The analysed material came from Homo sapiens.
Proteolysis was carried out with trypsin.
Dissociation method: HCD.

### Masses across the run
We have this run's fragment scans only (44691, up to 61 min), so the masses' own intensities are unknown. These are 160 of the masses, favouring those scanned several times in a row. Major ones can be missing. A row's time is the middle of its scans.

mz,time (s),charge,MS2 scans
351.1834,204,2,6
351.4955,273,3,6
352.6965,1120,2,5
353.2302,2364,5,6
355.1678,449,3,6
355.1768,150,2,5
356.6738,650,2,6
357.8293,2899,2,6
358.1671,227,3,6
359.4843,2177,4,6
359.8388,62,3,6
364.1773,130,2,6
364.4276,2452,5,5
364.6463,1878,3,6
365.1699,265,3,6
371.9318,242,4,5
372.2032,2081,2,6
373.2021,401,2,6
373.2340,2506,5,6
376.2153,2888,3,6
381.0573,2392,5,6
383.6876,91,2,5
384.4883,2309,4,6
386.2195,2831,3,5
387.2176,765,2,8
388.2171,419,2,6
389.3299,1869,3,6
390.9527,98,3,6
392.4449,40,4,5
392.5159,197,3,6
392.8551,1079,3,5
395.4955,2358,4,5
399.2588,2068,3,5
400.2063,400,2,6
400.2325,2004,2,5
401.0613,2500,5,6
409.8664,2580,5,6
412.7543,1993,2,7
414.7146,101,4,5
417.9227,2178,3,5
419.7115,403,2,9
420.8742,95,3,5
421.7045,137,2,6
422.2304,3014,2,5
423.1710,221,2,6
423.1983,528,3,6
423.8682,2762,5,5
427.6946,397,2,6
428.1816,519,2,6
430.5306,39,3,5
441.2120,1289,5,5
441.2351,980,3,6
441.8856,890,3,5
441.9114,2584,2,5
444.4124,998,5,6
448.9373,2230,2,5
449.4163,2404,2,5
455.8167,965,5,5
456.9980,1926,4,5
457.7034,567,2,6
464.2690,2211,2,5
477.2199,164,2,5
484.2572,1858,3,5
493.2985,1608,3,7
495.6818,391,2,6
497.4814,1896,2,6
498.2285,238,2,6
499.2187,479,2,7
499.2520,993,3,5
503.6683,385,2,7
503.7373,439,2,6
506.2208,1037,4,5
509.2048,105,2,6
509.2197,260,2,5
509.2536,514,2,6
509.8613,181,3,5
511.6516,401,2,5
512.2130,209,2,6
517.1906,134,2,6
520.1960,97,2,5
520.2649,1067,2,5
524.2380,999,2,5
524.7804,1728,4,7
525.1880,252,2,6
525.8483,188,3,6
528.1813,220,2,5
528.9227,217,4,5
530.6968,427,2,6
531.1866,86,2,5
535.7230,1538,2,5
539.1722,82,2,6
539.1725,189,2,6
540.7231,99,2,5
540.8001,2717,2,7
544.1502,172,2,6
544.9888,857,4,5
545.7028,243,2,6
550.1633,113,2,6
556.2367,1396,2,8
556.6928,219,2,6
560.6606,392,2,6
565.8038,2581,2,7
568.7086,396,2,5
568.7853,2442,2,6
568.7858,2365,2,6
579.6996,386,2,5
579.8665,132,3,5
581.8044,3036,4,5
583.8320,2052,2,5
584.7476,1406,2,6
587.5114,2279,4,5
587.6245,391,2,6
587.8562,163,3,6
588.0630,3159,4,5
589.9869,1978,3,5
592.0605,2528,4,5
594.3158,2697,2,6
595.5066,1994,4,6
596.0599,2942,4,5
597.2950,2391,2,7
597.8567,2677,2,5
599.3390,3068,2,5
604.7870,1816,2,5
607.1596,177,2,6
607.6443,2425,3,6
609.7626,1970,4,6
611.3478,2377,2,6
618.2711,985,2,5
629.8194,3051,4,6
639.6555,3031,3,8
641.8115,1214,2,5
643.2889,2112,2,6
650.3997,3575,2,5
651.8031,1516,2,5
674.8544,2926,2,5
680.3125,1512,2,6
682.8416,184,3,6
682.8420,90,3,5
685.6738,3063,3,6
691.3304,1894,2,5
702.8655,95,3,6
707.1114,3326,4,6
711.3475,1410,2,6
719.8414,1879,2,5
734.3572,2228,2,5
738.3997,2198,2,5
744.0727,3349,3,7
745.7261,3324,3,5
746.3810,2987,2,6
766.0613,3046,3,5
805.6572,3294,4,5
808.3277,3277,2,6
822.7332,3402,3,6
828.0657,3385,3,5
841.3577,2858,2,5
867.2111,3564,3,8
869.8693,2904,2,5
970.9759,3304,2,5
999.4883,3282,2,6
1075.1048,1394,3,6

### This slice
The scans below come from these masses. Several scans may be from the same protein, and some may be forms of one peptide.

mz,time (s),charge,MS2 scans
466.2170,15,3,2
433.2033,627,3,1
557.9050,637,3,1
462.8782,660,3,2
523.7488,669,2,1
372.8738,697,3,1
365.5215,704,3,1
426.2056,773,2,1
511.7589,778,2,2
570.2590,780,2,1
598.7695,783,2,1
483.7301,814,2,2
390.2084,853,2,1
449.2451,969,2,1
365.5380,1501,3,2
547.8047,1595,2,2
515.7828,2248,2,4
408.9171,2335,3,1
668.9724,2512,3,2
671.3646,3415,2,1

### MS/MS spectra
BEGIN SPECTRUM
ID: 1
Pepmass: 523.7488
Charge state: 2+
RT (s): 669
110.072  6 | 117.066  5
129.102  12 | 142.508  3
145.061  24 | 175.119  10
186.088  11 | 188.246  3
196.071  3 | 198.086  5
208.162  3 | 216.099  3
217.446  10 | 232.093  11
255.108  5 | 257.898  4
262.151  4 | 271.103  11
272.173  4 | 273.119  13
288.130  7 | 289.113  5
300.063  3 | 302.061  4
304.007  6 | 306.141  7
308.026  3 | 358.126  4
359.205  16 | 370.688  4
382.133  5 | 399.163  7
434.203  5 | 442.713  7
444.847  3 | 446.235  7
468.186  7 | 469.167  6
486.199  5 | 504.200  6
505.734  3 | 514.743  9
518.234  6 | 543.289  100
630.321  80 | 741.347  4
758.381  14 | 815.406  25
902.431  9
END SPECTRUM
Fragment matches: y5 at 543.289, y6 at 630.321, y8 at 815.406, b2 at 145.061, y3 at 359.205, y7 at 758.381, SGQ internal at 273.119, b4-18 at 271.103, b3 at 232.093, GQ internal at 186.088, y1 at 175.119, y9 at 902.431, precursor-18^2 at 514.743, y9-18^2 at 442.713, b5-18 at 399.163, y4 at 446.235, b6 at 504.200, a2 at 117.066, b6-18 at 486.199, SGQ-18 internal at 255.108, b4 at 289.113, QS-18 internal at 198.086, y7-18^2 at 370.688, y7-17 at 741.347, y2 at 262.151, QS internal at 216.099
Peptide: SGSGQSPSPSR (almost certain, 99%)

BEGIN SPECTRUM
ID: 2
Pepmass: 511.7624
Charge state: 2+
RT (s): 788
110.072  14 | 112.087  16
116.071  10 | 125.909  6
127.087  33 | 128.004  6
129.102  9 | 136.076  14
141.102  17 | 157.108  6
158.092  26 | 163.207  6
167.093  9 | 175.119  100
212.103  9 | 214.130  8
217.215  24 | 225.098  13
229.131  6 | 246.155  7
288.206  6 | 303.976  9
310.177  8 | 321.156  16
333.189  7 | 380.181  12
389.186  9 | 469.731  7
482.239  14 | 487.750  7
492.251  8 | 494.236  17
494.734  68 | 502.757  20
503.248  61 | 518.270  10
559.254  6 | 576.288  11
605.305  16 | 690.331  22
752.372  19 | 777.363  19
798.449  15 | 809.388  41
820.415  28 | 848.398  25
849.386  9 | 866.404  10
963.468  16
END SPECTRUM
Fragment matches: y1 at 175.119, precursor-17^2 at 503.248, y8 at 809.388, y1-17 at 158.092, b8 at 848.398, b6 at 690.331, precursor-18^2 at 502.757, b7 at 777.363, y7 at 752.372, imm R-17 at 112.087, y6 at 605.305, b7-18^2 at 380.181, b5 at 576.288, y5 at 518.270, b7^2 at 389.186, b1 at 214.130, y3 at 333.189, y2 at 246.155, y2-17 at 229.131, b5-17 at 559.254, y1-18 at 157.108
Peptide: [Carbamidomethyl]-RGFSANSAR (more likely than not, 70%)

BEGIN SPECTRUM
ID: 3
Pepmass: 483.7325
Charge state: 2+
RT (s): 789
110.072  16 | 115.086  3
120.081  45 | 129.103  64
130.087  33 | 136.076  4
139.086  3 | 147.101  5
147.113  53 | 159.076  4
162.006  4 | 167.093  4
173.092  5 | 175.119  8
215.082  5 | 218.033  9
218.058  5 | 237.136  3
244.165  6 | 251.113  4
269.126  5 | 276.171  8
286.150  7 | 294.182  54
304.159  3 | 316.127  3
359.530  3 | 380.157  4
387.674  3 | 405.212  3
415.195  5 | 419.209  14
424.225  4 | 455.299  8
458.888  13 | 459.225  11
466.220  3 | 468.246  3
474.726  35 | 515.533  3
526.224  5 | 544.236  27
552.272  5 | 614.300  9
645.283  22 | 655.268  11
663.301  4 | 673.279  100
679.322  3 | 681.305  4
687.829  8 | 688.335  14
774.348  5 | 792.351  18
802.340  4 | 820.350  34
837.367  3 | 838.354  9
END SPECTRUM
Fragment matches: b5 at 673.279, y1-18 at 129.103, y2 at 294.182, y1 at 147.113, imm F at 120.081, precursor-18^2 at 474.726, b6 at 820.350, y1-17 at 130.087, b4 at 544.236, a5 at 645.283, a6 at 792.351, y6^2 at 419.209, b5-18 at 655.268, y2-18 at 276.171, b2 at 286.150, b2-17 at 269.126, b3 at 415.195, b4-18 at 526.224, y4 at 552.272, y5-18 at 663.301, b6-18 at 802.340, y5 at 681.305, y3-18 at 405.212
Peptide: EREEEFK (almost certain, 99%)

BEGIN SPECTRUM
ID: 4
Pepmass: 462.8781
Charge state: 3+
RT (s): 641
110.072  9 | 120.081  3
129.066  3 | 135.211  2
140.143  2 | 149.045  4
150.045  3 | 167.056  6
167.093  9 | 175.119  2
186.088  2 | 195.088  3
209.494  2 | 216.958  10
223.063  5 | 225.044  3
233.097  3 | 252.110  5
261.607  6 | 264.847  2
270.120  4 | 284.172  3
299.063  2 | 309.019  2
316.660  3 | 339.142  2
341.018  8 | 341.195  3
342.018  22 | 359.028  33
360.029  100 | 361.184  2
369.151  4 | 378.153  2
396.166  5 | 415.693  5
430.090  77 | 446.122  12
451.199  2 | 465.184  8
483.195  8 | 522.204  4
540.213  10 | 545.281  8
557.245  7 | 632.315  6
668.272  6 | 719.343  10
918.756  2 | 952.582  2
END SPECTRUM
Fragment matches: b6 at 540.213, y7 at 719.343, a1 at 167.093, imm H at 110.072, b5 at 483.195, y5 at 545.281, b5-18 at 465.184, y6 at 632.315, b7 at 668.272, b6-18^2 at 261.607, b2 at 252.110, b4 at 396.166, y8-17^2 at 415.693, b6-18 at 522.204, b8-18^2 at 369.151, y6^2 at 316.660, y3 at 341.195, b5-18^2 at 233.097, b1 at 195.088, y2 at 284.172, imm F at 120.081, b8^2 at 378.153, b3 at 339.142
Peptide: [Carbamidomethyl]-HGSGSGQSSGFGHK (about even, 55%); H[Carbamidomethyl]GSGSGQSSGFGHK (less likely, 35%)
The doubt is over which residue is modified.

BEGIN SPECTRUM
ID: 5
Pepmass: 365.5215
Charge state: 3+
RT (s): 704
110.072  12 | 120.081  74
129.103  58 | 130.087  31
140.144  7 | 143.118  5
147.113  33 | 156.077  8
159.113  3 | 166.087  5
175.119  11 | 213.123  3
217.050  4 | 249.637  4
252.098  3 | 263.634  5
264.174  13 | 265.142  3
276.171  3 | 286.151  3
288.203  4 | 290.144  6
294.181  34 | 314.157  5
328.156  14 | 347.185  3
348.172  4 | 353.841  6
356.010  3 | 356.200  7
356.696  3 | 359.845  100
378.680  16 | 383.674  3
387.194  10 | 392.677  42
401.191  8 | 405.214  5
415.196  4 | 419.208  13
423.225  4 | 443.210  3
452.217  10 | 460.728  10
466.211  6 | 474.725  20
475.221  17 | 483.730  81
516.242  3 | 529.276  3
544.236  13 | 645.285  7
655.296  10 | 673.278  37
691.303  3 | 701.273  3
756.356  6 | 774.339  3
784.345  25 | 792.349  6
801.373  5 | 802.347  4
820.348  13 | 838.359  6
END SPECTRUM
Against scan 3, this peptide measures about 128.09 Da heavier. Recurring here: scan 3's y1, y2 and y6^2. Shifted by that mass: that scan's b5 to 801.373 (b6 here).
Fragment matches: precursor-17^3 at 359.845, y7^2 at 483.730, imm F at 120.081, y1-18 at 129.103, b6-17^2 at 392.677, y2 at 294.181, y1 at 147.113, y1-17 at 130.087, b6-17 at 784.345, b7^2 at 474.725, y7-17^2 at 475.221, b5-17^2 at 328.156, y6^2 at 419.208, EREE internal at 544.236, b6^2 at 401.191, b7-17^2 at 466.211, b4-17^2 at 263.634, y3-18 at 405.214, b6 at 801.373, ERE internal at 415.196, y3 at 423.225, y2-18 at 276.171, ER internal at 286.151
Peptide: KEREEEFK (almost certain, 99%)

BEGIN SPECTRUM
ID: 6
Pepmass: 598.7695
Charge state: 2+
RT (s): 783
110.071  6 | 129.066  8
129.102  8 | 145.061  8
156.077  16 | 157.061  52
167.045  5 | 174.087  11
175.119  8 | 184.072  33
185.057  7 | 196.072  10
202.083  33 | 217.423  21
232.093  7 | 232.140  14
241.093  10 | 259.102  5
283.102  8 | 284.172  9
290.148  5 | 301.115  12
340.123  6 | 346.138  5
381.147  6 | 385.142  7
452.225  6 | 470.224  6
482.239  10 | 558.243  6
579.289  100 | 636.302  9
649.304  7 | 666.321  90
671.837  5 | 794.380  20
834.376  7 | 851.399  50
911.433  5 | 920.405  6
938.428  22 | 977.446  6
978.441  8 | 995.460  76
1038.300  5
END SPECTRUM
Fragment matches: y5 at 579.289, y6 at 666.321, y10 at 995.460, y8 at 851.399, b2-18 at 184.072, b2 at 202.083, y9 at 938.428, y7 at 794.380, y2 at 232.140, a2 at 174.087, b3-18 at 241.093, y4 at 482.239, y1 at 175.119, y10-17 at 978.441, SG internal at 145.061, SGS internal at 232.093, y8-17 at 834.376, b5-18 at 385.142, y6-17 at 649.304, y10-18 at 977.446, b4 at 346.138, b3 at 259.102
Peptide: [Carbamidomethyl]-GSGSGQSPSYGR (more likely than not, 65%)

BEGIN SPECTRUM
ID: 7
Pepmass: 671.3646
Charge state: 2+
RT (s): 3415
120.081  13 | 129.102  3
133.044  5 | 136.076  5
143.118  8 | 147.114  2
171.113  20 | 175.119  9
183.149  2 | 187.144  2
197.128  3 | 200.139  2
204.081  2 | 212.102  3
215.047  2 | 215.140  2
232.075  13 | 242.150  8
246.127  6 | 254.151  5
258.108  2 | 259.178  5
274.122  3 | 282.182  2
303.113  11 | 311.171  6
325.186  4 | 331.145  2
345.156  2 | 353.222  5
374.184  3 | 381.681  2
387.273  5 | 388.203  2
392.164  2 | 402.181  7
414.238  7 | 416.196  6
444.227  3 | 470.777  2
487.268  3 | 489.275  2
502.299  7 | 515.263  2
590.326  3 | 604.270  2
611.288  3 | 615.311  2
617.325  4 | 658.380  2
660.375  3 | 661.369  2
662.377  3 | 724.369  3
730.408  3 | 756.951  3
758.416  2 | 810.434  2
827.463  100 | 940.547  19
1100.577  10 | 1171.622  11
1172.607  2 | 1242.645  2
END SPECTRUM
Fragment matches: y7 at 827.463, b2 at 171.113, y8 at 940.547, AC[Carbamidomethyl] internal at 232.075, y10 at 1171.622, AAC[Carbamidomethyl] internal at 303.113, y9 at 1100.577, y1 at 175.119, b3 at 242.150, a2 at 143.118, y7^2 at 414.238, y4 at 502.299, b4 at 402.181, C[Carbamidomethyl]L-28 internal at 246.127, AAC[Carbamidomethyl]L internal at 416.196, y3 at 387.273, imm C(cam) at 133.044, y5 at 617.325, a4 at 374.184, C[Carbamidomethyl]L internal at 274.122, y6 at 730.408, a5 at 487.268, y7-17 at 810.434, y8^2 at 470.777, b5 at 515.263, AC[Carbamidomethyl]-28 internal at 204.081, y11 at 1242.645
Peptide: VAAC[Carbamidomethyl]LPIDDVLR (almost certain, 99%)

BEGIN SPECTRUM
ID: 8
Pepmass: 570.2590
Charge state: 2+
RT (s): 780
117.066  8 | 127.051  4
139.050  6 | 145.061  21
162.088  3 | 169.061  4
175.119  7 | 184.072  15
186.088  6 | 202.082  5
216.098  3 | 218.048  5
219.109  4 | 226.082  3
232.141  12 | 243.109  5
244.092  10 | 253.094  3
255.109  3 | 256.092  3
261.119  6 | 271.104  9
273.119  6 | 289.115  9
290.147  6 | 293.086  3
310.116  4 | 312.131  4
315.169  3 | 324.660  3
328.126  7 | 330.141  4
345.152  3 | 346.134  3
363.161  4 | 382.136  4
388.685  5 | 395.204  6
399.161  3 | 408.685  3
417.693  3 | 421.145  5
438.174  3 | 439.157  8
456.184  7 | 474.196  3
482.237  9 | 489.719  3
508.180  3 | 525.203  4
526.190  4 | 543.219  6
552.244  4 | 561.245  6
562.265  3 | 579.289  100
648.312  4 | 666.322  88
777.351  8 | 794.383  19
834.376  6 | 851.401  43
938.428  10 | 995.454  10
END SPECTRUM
Fragment matches: y5 at 579.289, y6 at 666.322, y8 at 851.401, b2 at 145.061, y7 at 794.383, b3-18 at 184.072, y2 at 232.141, y9 at 938.428, y10 at 995.454, b4 at 289.115, y4 at 482.237, b4-18 at 271.104, a2 at 117.066, y7-17 at 777.351, b5-18 at 328.126, b6-18 at 456.184, y1 at 175.119, y8-17 at 834.376, SGQ internal at 273.119, GQ internal at 186.088, y3 at 395.204, a4 at 261.119, b7-18 at 543.219, b3 at 202.082, y7-18^2 at 388.685, b2-18 at 127.051, GSGQ internal at 330.141, y6-18 at 648.312, y8-17^2 at 417.693, y5-17 at 562.265, y6-18^2 at 324.660, QS internal at 216.098, b5 at 346.134, SGQ-18 internal at 255.109, b6 at 474.196, y10-17^2 at 489.719
Peptide: GSGSGQSPSYGR (almost certain, 99%)

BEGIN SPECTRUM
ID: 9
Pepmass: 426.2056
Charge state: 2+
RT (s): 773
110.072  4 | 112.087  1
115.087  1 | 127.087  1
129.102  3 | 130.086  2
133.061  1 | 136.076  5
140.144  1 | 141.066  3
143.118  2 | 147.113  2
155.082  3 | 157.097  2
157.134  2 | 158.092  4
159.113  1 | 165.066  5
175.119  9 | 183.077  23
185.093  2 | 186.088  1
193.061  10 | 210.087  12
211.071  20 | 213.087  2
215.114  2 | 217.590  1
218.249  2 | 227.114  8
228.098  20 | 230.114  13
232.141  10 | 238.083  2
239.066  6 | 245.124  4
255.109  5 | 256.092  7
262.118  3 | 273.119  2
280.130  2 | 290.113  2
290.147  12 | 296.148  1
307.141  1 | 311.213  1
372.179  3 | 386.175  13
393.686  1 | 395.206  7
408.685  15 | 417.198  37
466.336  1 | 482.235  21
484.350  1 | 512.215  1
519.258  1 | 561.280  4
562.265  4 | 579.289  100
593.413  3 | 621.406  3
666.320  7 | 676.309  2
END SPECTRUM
Against scan 8, this peptide measures about 288.11 Da lighter. Recurring here: scan 8's y1, y2, y3, y4, y5 and y6. Shifted by that mass: scan 8's b6 to 186.088 (b1 here).
Fragment matches: y5 at 579.289, precursor-18^2 at 417.198, y4 at 482.235, y5^2 at 290.147, y2 at 232.141, y1 at 175.119, b2-17 at 256.092, y3 at 395.206, y6 at 666.320, imm Y at 136.076, b2-18 at 255.109, y5-17 at 562.265, y5-18 at 561.280, a1 at 158.092, a2 at 245.124, SP internal at 185.093, b2 at 273.119, y2-17 at 215.114, SP-28 internal at 157.097, b1 at 186.088, imm R-17 at 112.087
Peptide: [Carbamidomethyl]-QSPSYGR (highly likely, 90%)

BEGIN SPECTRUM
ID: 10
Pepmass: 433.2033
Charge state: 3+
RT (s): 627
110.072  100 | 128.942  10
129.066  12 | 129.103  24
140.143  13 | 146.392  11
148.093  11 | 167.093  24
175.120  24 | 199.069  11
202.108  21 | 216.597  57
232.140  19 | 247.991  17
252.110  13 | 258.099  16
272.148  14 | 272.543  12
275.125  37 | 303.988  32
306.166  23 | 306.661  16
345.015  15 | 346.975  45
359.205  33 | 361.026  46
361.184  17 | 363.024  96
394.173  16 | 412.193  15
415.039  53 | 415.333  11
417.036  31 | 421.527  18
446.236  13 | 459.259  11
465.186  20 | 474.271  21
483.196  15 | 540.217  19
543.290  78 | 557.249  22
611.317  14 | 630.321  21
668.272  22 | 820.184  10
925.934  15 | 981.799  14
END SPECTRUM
Against scan 1, the neutral mass is about 251.11 Da heavier. Recurring here: that scan's y1, y3, y4, y5 and y6. Moved by the same mass: scan 1's b3 to 483.196 (b5 here), b4 to 540.217 (b6 here).
Fragment matches: imm H at 110.072, y5 at 543.290, y3 at 359.205, a1 at 167.093, y1 at 175.120, b7 at 668.272, y6 at 630.321, b5-18 at 465.186, b6 at 540.217, y6-18^2 at 306.661, b5 at 483.196, y5^2 at 272.148, y4 at 446.236, b2 at 252.110
Peptide: H[Carbamidomethyl]GSGSGQSPSPSR (more likely than not, 65%); [Carbamidomethyl]-HGSGSGQSPSPSR (less likely, 10%)
The doubt is over which residue is modified.

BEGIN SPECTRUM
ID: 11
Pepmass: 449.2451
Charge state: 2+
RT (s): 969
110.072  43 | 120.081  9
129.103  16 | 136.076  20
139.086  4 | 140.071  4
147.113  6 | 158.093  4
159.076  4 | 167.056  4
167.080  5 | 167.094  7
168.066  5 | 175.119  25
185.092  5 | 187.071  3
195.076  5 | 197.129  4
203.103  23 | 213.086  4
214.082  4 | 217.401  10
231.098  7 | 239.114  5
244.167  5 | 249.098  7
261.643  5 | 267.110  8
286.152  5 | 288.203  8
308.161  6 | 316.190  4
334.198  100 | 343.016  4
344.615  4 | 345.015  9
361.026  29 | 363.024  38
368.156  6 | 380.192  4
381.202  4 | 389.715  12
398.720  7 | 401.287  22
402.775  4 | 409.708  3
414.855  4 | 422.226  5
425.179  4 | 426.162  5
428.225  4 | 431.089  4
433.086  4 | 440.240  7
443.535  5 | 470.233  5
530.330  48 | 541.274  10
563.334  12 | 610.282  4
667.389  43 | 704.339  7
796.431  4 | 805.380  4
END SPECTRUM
Fragment matches: y5^2 at 334.198, y4 at 530.330, imm H at 110.072, y5 at 667.389, y1 at 175.119, a2 at 203.103, y3 at 401.287, y6-18^2 at 389.715, Q[Deamidated]H internal at 267.110, y2 at 288.203, y6^2 at 398.720, b2 at 231.098, precursor-18^2 at 440.240, b3 at 368.156, Q[Deamidated]H-28 internal at 239.114, HEI internal at 380.192, b5 at 610.282, y6 at 796.431, y1-17 at 158.093, b2-18 at 213.086
Peptide: TQ[Deamidated]HEILR (almost certain, 99%)

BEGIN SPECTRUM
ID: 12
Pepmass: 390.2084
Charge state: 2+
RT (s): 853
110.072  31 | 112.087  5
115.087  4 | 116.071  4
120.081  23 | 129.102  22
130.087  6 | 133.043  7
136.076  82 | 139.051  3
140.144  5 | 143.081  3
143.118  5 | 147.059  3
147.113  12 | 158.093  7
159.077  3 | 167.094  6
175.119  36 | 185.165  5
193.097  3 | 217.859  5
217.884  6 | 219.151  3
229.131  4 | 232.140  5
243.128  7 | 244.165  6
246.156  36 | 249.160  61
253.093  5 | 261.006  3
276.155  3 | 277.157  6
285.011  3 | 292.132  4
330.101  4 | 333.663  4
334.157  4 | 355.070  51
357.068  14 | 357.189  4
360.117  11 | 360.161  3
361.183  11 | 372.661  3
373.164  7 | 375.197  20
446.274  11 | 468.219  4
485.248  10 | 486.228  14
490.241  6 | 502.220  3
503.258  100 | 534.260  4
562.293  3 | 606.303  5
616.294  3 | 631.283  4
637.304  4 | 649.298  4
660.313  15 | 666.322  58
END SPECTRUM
Fragment matches: y5 at 503.258, imm Y at 136.076, a2 at 249.160, y6 at 666.322, y2 at 246.156, y1 at 175.119, y3 at 375.197, y5-17 at 486.228, y5-18 at 485.248, y1-17 at 158.093, y5-18^2 at 243.128, b2 at 277.157, imm R-17 at 112.087, y2-17 at 229.131, y6-17 at 649.298, b5 at 534.260, y3-18 at 357.189, y6^2 at 333.663, YGA internal at 292.132
Peptide: IYGAEAR (more likely than not, 80%); IYEGAAR (less likely, 15%)
The evidence is split between these peptides.

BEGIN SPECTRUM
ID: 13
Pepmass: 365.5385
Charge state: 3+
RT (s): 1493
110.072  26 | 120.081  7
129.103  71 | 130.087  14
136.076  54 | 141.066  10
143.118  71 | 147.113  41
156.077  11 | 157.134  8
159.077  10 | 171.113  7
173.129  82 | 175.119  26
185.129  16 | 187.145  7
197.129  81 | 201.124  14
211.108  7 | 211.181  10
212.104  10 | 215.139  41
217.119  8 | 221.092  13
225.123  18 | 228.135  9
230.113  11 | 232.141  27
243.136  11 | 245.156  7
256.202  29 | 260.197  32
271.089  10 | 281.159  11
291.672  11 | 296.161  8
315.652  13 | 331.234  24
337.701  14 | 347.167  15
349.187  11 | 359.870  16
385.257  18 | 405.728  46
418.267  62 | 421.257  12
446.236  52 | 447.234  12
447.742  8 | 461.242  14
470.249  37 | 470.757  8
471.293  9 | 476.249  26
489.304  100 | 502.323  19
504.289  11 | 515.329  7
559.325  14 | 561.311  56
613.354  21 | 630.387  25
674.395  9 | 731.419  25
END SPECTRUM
Fragment matches: a2 at 173.129, y5 at 561.311, imm Y at 136.076, y1 at 175.119, y7 at 731.419, b2 at 201.124, y6^2 at 337.701, y5^2 at 281.159, y4 at 504.289, GLG internal at 228.135, y6 at 674.395, y8^2 at 447.742
Peptide: SLYGLGGSK[Carbamidomethyl]R (more likely than not, 70%)

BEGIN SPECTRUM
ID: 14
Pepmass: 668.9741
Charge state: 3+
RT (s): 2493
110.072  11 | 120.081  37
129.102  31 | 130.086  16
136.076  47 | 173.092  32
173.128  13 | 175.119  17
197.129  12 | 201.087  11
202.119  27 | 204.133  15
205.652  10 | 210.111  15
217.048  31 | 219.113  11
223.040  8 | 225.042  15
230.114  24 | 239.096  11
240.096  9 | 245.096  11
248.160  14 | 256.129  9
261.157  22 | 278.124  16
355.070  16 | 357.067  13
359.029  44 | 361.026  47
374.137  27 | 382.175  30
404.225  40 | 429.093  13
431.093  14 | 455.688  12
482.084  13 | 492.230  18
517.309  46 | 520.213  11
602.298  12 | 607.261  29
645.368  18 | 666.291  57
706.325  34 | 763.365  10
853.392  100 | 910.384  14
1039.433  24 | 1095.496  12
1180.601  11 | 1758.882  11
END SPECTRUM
Fragment matches: y7 at 853.392, b5 at 666.291, imm F at 120.081, y6 at 706.325, y1-18 at 129.102, b6^2 at 382.175, y5 at 607.261, PM[Oxidation]E internal at 374.137, b8 at 1039.433, y4 at 492.230, y1-17 at 130.086, b7 at 910.384, y2 at 248.160, b7^2 at 455.688, b8^2 at 520.213
Peptide: KFM[Oxidation]QDPM[Oxidation]EIFVDDETK (almost certain, 99%)

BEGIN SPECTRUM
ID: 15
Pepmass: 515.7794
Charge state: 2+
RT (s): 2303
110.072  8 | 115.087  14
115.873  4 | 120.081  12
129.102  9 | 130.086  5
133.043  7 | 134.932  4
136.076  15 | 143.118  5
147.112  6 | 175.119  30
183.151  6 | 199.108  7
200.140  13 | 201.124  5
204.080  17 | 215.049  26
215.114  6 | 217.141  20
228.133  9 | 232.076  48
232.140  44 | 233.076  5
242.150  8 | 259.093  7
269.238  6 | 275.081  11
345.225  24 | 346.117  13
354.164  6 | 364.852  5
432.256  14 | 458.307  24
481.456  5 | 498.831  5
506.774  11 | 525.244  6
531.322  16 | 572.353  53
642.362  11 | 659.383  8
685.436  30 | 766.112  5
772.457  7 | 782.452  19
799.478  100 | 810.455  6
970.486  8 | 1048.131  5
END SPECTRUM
Fragment matches: y7 at 799.478, y5 at 572.353, b2 at 232.076, y2 at 232.140, y1 at 175.119, y6 at 685.436, y4 at 458.307, y3 at 345.225, y7-17 at 782.452, a2 at 204.080, NL-28 internal at 200.140, b3 at 346.117, C[Carbamidomethyl]N internal at 275.081, precursor-18^2 at 506.774, NL internal at 228.133, imm C(cam) at 133.043, y2-17 at 215.114
Peptide: AC[Carbamidomethyl]NLNLIGR (almost certain, 99%)

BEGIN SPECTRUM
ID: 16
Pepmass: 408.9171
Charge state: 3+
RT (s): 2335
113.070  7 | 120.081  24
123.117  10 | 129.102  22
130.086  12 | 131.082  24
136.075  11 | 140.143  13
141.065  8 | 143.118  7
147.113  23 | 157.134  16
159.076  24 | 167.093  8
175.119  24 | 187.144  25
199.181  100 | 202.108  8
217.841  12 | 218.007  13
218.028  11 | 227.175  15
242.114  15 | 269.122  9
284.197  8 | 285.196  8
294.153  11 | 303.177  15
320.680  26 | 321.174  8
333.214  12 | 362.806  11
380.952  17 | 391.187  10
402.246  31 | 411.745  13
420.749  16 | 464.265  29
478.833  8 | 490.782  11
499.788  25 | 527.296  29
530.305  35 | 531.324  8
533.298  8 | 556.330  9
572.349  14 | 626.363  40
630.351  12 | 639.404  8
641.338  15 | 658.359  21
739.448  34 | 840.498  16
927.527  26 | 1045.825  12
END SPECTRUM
Fragment matches: a2 at 199.181, y5 at 626.363, y6 at 739.448, y4 at 527.296, y8^2 at 464.265, y8 at 927.527, y9^2 at 499.788, AS internal at 159.076, AS-28 internal at 131.082, y1 at 147.113, y1-18 at 129.102, y7^2 at 420.749, y7 at 840.498, b2 at 227.175, y7-18^2 at 411.745, y3 at 333.214, y1-17 at 130.086, y9-18^2 at 490.782, y10^2 at 556.330, AS-18 internal at 141.065
Peptide: LLASTLVH[Carbamidomethyl]SVK (highly likely, 90%)

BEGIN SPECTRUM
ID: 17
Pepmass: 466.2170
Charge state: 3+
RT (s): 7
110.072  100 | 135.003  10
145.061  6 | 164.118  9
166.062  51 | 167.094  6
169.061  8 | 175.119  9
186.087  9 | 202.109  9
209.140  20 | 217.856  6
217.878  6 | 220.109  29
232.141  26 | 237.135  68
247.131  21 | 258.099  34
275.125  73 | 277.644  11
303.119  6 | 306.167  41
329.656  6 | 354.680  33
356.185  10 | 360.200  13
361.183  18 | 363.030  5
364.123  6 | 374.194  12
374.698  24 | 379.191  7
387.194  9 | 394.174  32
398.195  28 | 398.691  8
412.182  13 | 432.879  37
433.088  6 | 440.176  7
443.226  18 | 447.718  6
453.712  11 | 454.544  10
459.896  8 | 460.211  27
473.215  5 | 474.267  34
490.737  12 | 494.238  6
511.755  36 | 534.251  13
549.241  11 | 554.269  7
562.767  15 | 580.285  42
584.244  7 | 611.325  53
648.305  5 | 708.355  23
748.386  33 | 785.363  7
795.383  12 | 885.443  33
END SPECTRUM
Fragment matches: imm H at 110.072, y6^2 at 354.680, y7^2 at 398.195, precursor-18^3 at 460.211, y6 at 708.355, y11^2 at 562.767, y3 at 360.200, y10^2 at 534.251, y7 at 795.383, y9^2 at 490.737, y4^2 at 277.644, y8-17^2 at 453.712, b2 at 186.087, y1 at 175.119, b2-17 at 169.061, b7-18 at 584.244
Peptide: QGSGSGQSPGH[Carbamidomethyl]GQR (more likely than not, 70%)

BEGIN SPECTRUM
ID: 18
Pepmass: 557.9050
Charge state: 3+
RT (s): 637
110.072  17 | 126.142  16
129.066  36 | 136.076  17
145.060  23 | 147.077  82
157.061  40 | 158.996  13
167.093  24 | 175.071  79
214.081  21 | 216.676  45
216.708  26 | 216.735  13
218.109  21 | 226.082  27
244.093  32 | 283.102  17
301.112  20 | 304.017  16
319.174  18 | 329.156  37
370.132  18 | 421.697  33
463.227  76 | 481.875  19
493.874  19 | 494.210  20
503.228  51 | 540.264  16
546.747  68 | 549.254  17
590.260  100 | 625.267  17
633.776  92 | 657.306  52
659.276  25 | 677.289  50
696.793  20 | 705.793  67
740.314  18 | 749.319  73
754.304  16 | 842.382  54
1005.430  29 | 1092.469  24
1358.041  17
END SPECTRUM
Fragment matches: y11^2 at 590.260, y12^2 at 633.776, a2 at 147.077, b2 at 175.071, y5 at 463.227, y15^2 at 749.319, y10^2 at 546.747, y8 at 842.382, y6 at 657.306, y9^2 at 503.228, y13^2 at 677.289, b2-18 at 157.061, y6^2 at 329.156, y8^2 at 421.697, b3-18 at 244.093, y10 at 1092.469, SG internal at 145.060, y14-18^2 at 696.793, b4-18 at 301.112, y15-18^2 at 740.314, y3 at 319.174, y12-17^2 at 625.267, imm H at 110.072, imm Y at 136.076
Peptide: SSSGSSSSYGQH[Carbamidomethyl]GSGSR (more likely than not, 75%)

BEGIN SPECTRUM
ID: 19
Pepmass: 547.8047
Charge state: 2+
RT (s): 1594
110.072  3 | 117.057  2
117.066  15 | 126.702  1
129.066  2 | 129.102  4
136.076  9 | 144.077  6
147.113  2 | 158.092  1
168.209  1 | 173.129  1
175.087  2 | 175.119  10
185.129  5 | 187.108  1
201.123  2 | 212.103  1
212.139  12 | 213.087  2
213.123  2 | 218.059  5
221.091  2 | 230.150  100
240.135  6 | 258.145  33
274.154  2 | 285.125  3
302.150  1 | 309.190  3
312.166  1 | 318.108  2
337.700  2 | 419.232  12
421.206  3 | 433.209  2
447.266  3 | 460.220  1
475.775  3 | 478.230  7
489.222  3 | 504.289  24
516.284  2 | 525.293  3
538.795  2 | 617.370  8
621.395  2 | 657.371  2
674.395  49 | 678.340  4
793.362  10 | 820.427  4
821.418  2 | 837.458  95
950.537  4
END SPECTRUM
Fragment matches: a2 at 230.150, y8 at 837.458, y7 at 674.395, b2 at 258.145, y5 at 504.289, a1 at 117.066, y8^2 at 419.232, y1 at 175.119, imm Y at 136.076, y6 at 617.370, b4 at 478.230, b2-18 at 240.135, y8-17 at 820.427, y9 at 950.537, y4 at 447.266, y9^2 at 475.775, y6^2 at 309.190, b3 at 421.206, y7-17 at 657.371, y7^2 at 337.700, precursor-18^2 at 538.795, YG internal at 221.091, y1-17 at 158.092, b4-18 at 460.220
Peptide: [Carbamidomethyl]-SLYGLGGSKR (highly likely, 85%)

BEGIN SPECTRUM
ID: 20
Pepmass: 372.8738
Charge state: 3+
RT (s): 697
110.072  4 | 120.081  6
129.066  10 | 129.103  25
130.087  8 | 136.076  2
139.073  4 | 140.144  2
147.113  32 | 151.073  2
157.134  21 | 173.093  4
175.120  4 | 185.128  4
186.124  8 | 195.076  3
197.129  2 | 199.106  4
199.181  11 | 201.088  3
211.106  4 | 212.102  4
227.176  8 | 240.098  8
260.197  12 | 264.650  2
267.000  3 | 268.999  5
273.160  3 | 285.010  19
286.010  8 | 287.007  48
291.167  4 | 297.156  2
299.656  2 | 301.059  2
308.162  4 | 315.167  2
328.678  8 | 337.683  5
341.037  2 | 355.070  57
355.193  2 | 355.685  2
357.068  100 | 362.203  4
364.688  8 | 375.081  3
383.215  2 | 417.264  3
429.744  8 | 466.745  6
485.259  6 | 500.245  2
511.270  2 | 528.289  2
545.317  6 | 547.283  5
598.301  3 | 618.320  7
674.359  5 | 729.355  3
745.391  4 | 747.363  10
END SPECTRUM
Fragment matches: y1 at 147.113, y1-18 at 129.103, a2 at 157.134, y9 at 747.363, y1-17 at 130.087, y8 at 618.320, y11^2 at 466.745, y7 at 547.283, b2 at 185.128, y4-17^2 at 173.093, y3 at 291.167, y4 at 362.203, y9-18 at 729.355
Peptide: AIGKEAGGAAGSK (almost certain, 99%)

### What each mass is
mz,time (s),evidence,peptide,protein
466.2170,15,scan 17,QGSGSGQSPGH[Carbamidomethyl]GQR (uncertain),"HRNR, a contaminant, if the peptide is right"
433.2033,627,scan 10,H[Carbamidomethyl]GSGSGQSPSPSR (uncertain),"HRNR, a contaminant, if the peptide is right"
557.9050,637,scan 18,SSSGSSSSYGQH[Carbamidomethyl]GSGSR (uncertain),"HRNR, a contaminant, if the peptide is right"
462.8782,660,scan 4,[Carbamidomethyl]-HGSGSGQSSGFGHK (site uncertain),"HRNR, a contaminant"
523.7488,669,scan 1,SGSGQSPSPSR,"HRNR, a contaminant"
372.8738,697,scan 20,AIGKEAGGAAGSK,DMKN
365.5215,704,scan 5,KEREEEFK,BCLAF1
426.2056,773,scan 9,[Carbamidomethyl]-QSPSYGR,"HRNR, a contaminant"
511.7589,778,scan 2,[Carbamidomethyl]-RGFSANSAR (uncertain),"KRT6A (or a close relative), a contaminant, if the peptide is right"
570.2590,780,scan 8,GSGSGQSPSYGR,"HRNR, a contaminant"
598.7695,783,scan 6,[Carbamidomethyl]-GSGSGQSPSYGR (uncertain),"HRNR, a contaminant, if the peptide is right"
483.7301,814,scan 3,EREEEFK,BCLAF1
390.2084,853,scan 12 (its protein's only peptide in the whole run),IYGAEAR (uncertain),"SDHA, if the peptide is right (rests on one peptide)"
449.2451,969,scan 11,TQ[Deamidated]HEILR,LMAN1
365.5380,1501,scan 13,SLYGLGGSK[Carbamidomethyl]R (uncertain),"KRT6A (or a close relative), a contaminant, if the peptide is right"
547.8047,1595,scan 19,[Carbamidomethyl]-SLYGLGGSKR,"KRT6A (or a close relative), a contaminant"
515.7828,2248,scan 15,AC[Carbamidomethyl]NLNLIGR,CRBN
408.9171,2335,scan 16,LLASTLVH[Carbamidomethyl]SVK,BCLAF1
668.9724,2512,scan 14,KFM[Oxidation]QDPM[Oxidation]EIFVDDETK,DDX39B
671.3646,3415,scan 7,VAAC[Carbamidomethyl]LPIDDVLR,CRBN

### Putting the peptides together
- Scans 1, 4, 8 and 9: 4 peptides of Hornerin (HRNR, Q86YZ3), a common contaminant. These scans cover residues 535-545, 897-908 and 922-935 of its 2850 residues. Scans 6, 10, 17 and 18 may belong here too.
- Scans 3, 5 and 16: 3 peptides of Bcl-2-associated transcription factor 1 (BCLAF1, Q9NYF8). These scans cover residues 570-580 and 771-778 of its 920 residues.
- Scans 7 and 15: 2 peptides of Protein cereblon (CRBN, Q96SW2). These scans cover residues 284-295 and 365-373 of its 442 residues.